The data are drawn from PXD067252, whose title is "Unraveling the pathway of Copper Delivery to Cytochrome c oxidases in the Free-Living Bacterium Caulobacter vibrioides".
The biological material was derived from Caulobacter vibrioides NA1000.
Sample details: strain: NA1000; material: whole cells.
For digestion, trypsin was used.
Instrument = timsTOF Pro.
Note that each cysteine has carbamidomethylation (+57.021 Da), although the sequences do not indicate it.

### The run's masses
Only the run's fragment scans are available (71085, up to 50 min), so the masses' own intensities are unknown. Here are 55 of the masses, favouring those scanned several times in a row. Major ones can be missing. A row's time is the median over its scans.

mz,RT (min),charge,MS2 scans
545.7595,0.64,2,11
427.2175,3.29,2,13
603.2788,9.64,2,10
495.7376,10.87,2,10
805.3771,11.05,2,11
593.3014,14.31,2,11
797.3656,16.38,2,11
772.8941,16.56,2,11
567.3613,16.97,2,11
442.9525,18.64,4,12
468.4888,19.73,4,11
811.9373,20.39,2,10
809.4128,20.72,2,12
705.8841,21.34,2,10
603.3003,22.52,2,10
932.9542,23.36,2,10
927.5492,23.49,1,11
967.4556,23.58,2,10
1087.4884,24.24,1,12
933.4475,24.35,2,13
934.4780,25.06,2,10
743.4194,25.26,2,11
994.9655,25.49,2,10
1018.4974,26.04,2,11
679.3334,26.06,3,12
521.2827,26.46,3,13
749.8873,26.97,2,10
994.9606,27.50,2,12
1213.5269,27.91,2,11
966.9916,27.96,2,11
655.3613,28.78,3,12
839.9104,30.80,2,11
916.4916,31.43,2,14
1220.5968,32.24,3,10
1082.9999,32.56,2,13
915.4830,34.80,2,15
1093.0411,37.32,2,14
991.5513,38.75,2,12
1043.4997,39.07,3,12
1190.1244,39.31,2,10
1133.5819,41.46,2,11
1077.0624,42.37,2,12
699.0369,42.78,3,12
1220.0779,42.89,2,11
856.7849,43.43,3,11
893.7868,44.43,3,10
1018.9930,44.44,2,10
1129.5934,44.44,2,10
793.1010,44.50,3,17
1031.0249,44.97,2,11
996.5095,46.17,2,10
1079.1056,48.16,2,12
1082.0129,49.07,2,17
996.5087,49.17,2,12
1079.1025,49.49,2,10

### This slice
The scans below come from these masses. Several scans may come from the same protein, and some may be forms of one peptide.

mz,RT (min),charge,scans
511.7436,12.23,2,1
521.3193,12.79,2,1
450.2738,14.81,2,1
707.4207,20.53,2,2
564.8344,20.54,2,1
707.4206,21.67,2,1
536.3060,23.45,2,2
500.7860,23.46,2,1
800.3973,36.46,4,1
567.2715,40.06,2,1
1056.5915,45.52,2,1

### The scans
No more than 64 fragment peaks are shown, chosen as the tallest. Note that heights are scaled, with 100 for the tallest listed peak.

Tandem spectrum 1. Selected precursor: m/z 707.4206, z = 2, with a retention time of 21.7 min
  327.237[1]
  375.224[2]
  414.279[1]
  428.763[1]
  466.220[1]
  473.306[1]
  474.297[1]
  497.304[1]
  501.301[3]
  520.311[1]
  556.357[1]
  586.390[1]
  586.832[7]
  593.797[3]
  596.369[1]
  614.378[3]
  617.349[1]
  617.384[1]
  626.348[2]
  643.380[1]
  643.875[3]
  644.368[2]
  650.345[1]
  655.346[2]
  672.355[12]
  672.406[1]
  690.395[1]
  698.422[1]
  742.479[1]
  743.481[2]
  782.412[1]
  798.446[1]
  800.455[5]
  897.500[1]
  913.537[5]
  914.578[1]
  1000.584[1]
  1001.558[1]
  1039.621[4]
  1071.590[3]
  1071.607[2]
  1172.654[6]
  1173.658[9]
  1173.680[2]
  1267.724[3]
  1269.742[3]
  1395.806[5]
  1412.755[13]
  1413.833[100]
Fragment assignments: y3 +VEK (375.22); y6 +PAE (672.36); y7 +K (800.46); y8 +L (913.54); y9 +S (1000.58); y10 +A (1071.61); y11 +T (1172.65); y11(2+) (586.83); y12(2+) +I (643.38); b4 (414.28); b5 +S (501.30); b6 +L (614.38); b7 +K (742.48); b10 +PAE (1039.62); b10(2+) (520.31); b12 +VE (1267.72); b6-H2O (596.37); a5 (473.31); a6 (586.39); parent-H2O(2+) (698.42); parent (1413.83)
First choice: KITASLKPAEVEK, high
Protein: Large ribosomal subunit protein uL13 (rplM, A0A0H3C7X8)

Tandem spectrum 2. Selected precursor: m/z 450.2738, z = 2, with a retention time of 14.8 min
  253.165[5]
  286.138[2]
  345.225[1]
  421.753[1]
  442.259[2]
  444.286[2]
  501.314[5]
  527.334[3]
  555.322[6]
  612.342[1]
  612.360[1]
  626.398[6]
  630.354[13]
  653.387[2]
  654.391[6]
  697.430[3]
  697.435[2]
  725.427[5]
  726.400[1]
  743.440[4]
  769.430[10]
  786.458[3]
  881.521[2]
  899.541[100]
Fragment assignments: y3 +VAR (345.23); y4 +V (444.29); y5 +G (501.31); y6 +E (630.35); y7 +R (786.46); b5 (555.32); b6 +V (654.39); b7 +A (725.43); y6-H2O (612.34); y7-NH3 (769.43); b2-NH3 (253.17); a6 (626.40); a7 (697.44); parent (899.54); int. EGV (286.14)
First choice: IREGVVAR, high
Protein: Ubiquinone biosynthesis protein COQ9 (CCNA_03405, A0A0H3CD66)

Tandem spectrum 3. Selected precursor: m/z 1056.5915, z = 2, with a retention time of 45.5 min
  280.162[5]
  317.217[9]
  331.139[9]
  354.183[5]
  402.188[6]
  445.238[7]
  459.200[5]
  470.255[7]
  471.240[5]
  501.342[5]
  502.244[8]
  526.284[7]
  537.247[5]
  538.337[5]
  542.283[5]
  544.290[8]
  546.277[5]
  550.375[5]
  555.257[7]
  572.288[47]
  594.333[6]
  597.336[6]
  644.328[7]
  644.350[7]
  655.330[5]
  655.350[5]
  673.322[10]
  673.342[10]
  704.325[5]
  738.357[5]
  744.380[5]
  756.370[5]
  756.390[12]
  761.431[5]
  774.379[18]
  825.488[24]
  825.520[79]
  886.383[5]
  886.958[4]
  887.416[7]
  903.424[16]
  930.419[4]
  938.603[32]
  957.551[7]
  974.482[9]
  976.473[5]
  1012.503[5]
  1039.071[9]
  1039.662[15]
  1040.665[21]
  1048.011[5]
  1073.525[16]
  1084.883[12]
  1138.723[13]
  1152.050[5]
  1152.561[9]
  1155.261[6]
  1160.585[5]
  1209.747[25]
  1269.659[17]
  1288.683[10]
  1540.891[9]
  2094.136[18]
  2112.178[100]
Fragment assignments: y3 +GLK (317.22); y5 +IA (501.34); y8 +PVQ (825.52); y9 +L (938.60); y10 +T (1039.66); y11 +V (1138.72); y12 +A (1209.75); y15 +TTE (1540.89); b3 +AQM (331.14); b4 +A (402.19); b5 +G (459.20); b6 +I (572.29); b7 +T (673.34); b8 +T (774.38); b9 +E (903.42); b11 +AV (1073.53); b6-NH3 (555.26); b7-H2O (655.33); b8-H2O (756.37); b9-NH3 (886.38); b13-H2O (1269.66); a6 (544.29); parent (2112.18)
First choice: AQMAGITTEAVTLPVQIAGLK, high
Protein: Aspartate protease (CCNA_00508, A0A0H3C3W8)

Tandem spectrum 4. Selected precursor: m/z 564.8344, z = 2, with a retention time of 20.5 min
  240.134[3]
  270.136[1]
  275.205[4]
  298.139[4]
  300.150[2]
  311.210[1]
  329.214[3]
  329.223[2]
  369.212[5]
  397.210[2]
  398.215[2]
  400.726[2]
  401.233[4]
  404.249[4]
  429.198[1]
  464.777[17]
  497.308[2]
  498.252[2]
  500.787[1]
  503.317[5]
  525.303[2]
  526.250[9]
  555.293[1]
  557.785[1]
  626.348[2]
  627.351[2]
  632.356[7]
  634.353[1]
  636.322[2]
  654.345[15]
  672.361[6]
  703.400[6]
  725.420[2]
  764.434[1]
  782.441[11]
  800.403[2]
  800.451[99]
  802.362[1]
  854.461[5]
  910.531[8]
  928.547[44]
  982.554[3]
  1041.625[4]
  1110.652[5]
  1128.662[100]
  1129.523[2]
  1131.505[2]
Fragment assignments: y2 +KK (275.21); y3 +E (404.25); y4 +V (503.32); y5 +E (632.36); y6 +A (703.40); y7 +P (800.45); y7(2+) (400.73); y8 +K (928.55); y8(2+) (464.78); y9 +L (1041.63); b3 +SLK (329.21); b5 +PA (497.31); b6 +E (626.35); b7 +V (725.42); b8 +E (854.46); b9 +K (982.55); y7-H2O (782.44); y8-H2O (910.53); b3-H2O (311.21); parent (1128.66); int. PAE (298.14); int. PAEV (397.21); int. AEVE (429.20); int. PAEVE (526.25); int. PAEVEK (654.35)
First choice: SLKPAEVEKK, high
Protein: Large ribosomal subunit protein uL13 (rplM, A0A0H3C7X8)

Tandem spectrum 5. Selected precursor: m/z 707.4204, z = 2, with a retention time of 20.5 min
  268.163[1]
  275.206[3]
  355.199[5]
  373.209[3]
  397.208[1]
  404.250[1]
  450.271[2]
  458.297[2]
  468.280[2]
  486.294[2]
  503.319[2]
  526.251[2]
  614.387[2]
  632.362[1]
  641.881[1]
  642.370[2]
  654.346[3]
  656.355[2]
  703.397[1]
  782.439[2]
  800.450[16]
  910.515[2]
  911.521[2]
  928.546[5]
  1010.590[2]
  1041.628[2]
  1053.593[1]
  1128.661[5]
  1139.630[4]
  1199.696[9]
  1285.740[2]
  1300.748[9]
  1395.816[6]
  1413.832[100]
Against scan 4, this peptide measures about 285.17 Da heavier. Recurring here: scan 4's y2, y3, y4, y5, y6, y7, y8 and y9. Moved by the same mass: that scan's b3 to 614.39 (b6 here), b6 to 911.52 (b9 here), b7 to 1010.59 (b10 here), b8 to 1139.63 (b11 here).
Fragment assignments: y2 +KK (275.21); y3 +E (404.25); y4 +V (503.32); y5 +E (632.36); y6 +A (703.40); y7 +P (800.45); y8 +K (928.55); y9 +L (1041.63); y10 +S (1128.66); y11 +A (1199.70); y12 +T (1300.75); b4 (373.21); b5 +L (486.29); b6 +K (614.39); b9 +PAE (911.52); b10 +V (1010.59); b11 +E (1139.63); y7-H2O (782.44); y12-NH3(2+) (642.37); b3-H2O (268.16); b4-H2O (355.20); b5-H2O (468.28); a5 (458.30); parent (1413.83); int. PAEV (397.21); int. PAEVE (526.25); int. PAEVEK (654.35)
First choice: ITASLKPAEVEKK, high
Protein: Large ribosomal subunit protein uL13 (rplM, A0A0H3C7X8)

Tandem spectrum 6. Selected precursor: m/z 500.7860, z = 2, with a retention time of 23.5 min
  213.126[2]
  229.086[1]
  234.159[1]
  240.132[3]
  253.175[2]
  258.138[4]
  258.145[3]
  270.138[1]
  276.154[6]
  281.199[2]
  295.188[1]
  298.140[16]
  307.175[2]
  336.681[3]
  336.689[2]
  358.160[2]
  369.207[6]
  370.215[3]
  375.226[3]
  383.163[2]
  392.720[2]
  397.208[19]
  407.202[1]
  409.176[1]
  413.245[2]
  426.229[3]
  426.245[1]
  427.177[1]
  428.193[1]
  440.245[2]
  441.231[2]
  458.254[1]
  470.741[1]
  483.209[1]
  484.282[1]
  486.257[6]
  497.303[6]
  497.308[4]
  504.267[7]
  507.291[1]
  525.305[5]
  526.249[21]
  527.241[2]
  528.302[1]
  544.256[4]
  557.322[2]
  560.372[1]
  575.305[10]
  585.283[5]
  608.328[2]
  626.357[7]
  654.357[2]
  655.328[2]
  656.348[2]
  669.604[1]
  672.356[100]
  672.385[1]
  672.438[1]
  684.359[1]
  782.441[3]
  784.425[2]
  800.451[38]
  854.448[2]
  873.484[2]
Against scan 4, this peptide measures about 128.10 Da lighter. Recurring here: scan 4's b5, b6 and b8. Shifted by that mass: scan 4's y3 to 276.15 (y2 here), y4 to 375.23 (y3 here), y5 to 504.27 (y4 here), y6 to 575.31 (y5 here), y7 to 672.36 (y6 here).
Fragment assignments: y2 +EK (276.15); y3 +V (375.23); y4 +E (504.27); y5 +A (575.31); y6 +P (672.36); y6(2+) (336.68); y7 +K (800.45); b5 (497.31); b6 +E (626.36); b8 +VE (854.45); y2-H2O (258.15); y4-H2O (486.26); y6-H2O (654.36); y6-NH3 (655.33); y7-H2O (782.44); int. PAE (298.14); int. EVE (358.16); int. PAEV (397.21); int. PAEVE (526.25)
First choice: SLKPAEVEK, high
Protein: Large ribosomal subunit protein uL13 (rplM, A0A0H3C7X8)

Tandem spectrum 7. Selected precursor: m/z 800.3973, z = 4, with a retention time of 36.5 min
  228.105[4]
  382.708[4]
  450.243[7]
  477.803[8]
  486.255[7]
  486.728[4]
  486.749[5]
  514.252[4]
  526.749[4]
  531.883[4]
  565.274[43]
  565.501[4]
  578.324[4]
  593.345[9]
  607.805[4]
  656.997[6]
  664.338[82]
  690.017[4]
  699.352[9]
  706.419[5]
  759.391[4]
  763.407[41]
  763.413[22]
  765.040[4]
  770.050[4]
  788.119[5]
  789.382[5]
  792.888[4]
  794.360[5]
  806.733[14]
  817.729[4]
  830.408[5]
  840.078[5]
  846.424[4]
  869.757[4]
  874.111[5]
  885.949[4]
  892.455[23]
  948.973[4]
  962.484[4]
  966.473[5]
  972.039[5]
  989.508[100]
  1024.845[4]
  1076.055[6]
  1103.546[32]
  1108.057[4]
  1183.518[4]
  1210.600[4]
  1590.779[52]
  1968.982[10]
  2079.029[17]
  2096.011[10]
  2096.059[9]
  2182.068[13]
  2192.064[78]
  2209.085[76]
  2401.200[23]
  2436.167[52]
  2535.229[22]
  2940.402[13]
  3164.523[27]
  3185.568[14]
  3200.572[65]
Fragment assignments: y4 (450.24); y5 +D (565.27); y6 +V (664.34); y7 +V (763.41); y8 +E (892.46); y9 +P (989.51); y10 +N (1103.55); b5 (593.35); b6 +L (706.42); b12(2+) (699.35); b16(2+) (948.97); b18 +AQ (2096.01); b21 +NPE (2436.17); b22 +V (2535.23); y9-H2O(2+) (486.26); y9-NH3(2+) (486.75); y11-NH3(2+) (607.81); y26-NH3 (2940.40); b18-NH3 (2079.03); b19-H2O (2192.06)
First choice: QLTHLLIYNN(deam)GEHPHQAQNPEVVDFAGR, medium / QLTHLLIYN(deam)NGEHPHQAQNPEVVDFAGR, very low
Protein: Large ribosomal subunit protein uL13 (rplM, A0A0H3C7X8)

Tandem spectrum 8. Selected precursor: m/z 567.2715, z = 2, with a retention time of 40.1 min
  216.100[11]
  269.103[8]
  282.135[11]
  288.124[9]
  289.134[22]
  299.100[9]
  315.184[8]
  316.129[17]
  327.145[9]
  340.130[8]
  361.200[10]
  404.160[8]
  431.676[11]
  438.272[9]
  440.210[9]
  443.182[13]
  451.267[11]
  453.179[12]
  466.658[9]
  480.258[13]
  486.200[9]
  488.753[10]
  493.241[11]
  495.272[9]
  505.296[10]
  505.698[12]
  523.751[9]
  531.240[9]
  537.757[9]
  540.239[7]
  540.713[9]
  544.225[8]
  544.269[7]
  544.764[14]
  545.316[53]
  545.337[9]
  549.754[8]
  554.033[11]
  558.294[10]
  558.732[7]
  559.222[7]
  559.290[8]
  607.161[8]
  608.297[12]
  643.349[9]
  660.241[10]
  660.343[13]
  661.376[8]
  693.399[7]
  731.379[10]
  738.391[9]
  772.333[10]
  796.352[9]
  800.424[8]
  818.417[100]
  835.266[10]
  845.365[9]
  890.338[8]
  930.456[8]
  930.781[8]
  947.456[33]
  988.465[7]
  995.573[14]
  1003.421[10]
Fragment assignments: y2 +WR (361.20); y4 +AI (545.32); y5 +D (660.34); y6 +A (731.38); y7 +S (818.42); y8 +E (947.46); b2 +WE (316.13)
First choice: WESADAIWR, high
Protein: Ubiquinone biosynthesis protein COQ9 (CCNA_03405, A0A0H3CD66)

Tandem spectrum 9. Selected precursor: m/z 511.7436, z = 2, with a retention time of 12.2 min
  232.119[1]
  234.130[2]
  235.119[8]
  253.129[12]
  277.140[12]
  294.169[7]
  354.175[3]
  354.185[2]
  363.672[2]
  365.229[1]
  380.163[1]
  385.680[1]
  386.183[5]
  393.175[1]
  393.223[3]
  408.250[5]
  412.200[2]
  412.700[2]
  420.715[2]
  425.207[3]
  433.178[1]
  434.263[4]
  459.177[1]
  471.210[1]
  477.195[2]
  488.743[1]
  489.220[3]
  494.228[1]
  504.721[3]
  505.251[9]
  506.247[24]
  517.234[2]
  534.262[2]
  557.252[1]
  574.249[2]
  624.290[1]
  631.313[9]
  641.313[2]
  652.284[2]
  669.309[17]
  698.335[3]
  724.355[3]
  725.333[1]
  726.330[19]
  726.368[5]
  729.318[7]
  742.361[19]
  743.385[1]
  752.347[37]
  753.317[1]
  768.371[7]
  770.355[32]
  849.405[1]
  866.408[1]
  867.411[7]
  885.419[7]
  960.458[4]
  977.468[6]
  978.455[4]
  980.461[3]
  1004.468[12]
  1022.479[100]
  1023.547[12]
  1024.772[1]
Fragment assignments: y2 +PH (253.13); y3 +T (354.18); y4 +Y (517.23); y6 +PD (729.32); y7 +R (885.42); b2 +HR (294.17); b4 +PD (506.25); b5 +Y (669.31); b6 +T (770.36); b6(2+) (385.68); b7 +P (867.41); y2-H2O (235.12); b2-NH3 (277.14); b4-NH3 (489.22); b5-NH3 (652.28); b6-H2O (752.35); b7-H2O (849.41); b7-H2O(2+) (425.21); a5 (641.31); a6 (742.36); parent (1022.48); int. PDYT (477.20); int. PDYTP (574.25)
First choice: HRPDYTPH, high
Protein: Large ribosomal subunit protein uL13 (rplM, A0A0H3C7X8)

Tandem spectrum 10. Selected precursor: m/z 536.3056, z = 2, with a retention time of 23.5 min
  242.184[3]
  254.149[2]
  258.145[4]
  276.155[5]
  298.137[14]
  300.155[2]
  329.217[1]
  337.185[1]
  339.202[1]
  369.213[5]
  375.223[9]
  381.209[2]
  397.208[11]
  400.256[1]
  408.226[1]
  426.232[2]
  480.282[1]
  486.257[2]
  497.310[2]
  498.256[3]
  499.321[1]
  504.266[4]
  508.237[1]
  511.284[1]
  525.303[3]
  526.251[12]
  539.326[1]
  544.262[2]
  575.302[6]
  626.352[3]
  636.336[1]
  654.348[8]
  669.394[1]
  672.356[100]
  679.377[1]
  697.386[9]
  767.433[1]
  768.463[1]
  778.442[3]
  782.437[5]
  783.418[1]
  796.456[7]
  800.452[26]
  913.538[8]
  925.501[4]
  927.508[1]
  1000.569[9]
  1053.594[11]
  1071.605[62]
Relative to scan 6, this peptide measures about 71.04 Da heavier. The peaks in common include scan 6's y2, y3, y4, y5, y6 and y7. Moved by the same mass: that scan's b6 to 697.39 (b7 here), b8 to 925.50 (b9 here).
Fragment assignments: y2 +EK (276.16); y3 +V (375.22); y4 +E (504.27); y5 +A (575.30); y6 +P (672.36); y7 +K (800.45); y8 +L (913.54); y9 +S (1000.57); b4 (400.26); b5 +P (497.31); b7 +AE (697.39); b8 +V (796.46); b9 +E (925.50); y2-H2O (258.15); y4-H2O (486.26); y6-H2O (654.35); y7-H2O (782.44); y7-NH3 (783.42); b3-H2O (254.15); b5-NH3 (480.28); b7-H2O (679.38); b8-H2O (778.44); a7 (669.39); a8 (768.46); parent (1071.61); int. LK (242.18); int. PAE (298.14); int. AEV (300.16); int. SLK (329.22); int. PAEV (397.21); int. KPAE (426.23); int. PAEVE (526.25)
First choice: ASLKPAEVEK, high
Protein: Large ribosomal subunit protein uL13 (rplM, A0A0H3C7X8)

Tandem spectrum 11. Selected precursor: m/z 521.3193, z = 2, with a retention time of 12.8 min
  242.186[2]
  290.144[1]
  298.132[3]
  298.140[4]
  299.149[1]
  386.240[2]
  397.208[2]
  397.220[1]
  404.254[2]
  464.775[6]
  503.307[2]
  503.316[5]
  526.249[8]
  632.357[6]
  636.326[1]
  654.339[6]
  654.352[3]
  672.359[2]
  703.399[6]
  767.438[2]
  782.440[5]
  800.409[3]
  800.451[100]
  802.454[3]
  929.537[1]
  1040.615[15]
Compared with scan 4, this peptide measures about 87.03 Da lighter. Recurring here: scan 4's y3, y4, y5, y6, y7 and y8(2+). Shifted by that mass: scan 4's b3 to 242.19 (b2 here), b8 to 767.44 (b7 here).
Fragment assignments: y3 +EKK (404.25); y4 +V (503.32); y5 +E (632.36); y6 +A (703.40); y7 +P (800.45); y8(2+) +K (464.78); b2 +LK (242.19); b7 (767.44); y3-H2O (386.24); y7-H2O (782.44); int. PAE (298.14); int. PAEV (397.21); int. PAEVE (526.25)
First choice: LKPAEVEKK, high
Protein: Large ribosomal subunit protein uL13 (rplM, A0A0H3C7X8)

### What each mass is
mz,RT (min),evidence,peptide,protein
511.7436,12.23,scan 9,HRPDYTPH,rplM
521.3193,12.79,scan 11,LKPAEVEKK,rplM
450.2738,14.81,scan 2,IREGVVAR,Ubiquinone biosynthesis protein COQ9 (A0A0H3CD66)
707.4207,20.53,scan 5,ITASLKPAEVEKK,rplM
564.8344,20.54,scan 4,SLKPAEVEKK,rplM
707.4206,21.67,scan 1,KITASLKPAEVEK,rplM
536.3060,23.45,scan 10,ASLKPAEVEK,rplM
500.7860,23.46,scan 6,SLKPAEVEK,rplM
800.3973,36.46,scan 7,QLTHLLIYNN(deam)GEHPHQAQNPEVVDFAGR (site uncertain),rplM
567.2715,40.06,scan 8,WESADAIWR,Ubiquinone biosynthesis protein COQ9 (A0A0H3CD66)
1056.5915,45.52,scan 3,AQMAGITTEAVTLPVQIAGLK,Aspartate protease (A0A0H3C3W8)

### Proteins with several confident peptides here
- Scans 1, 4, 5, 6, 7, 9, 10 and 11: 8 peptides of Large ribosomal subunit protein uL13 (rplM, A0A0H3C7X8). These scans cover residues 3-16, 42-49 and 122-149 of its 157 residues.
- Scans 2 and 8: 2 peptides of Ubiquinone biosynthesis protein COQ9 (CCNA_03405, A0A0H3CD66). These scans cover residues 100-107 and 139-147 of its 225 residues.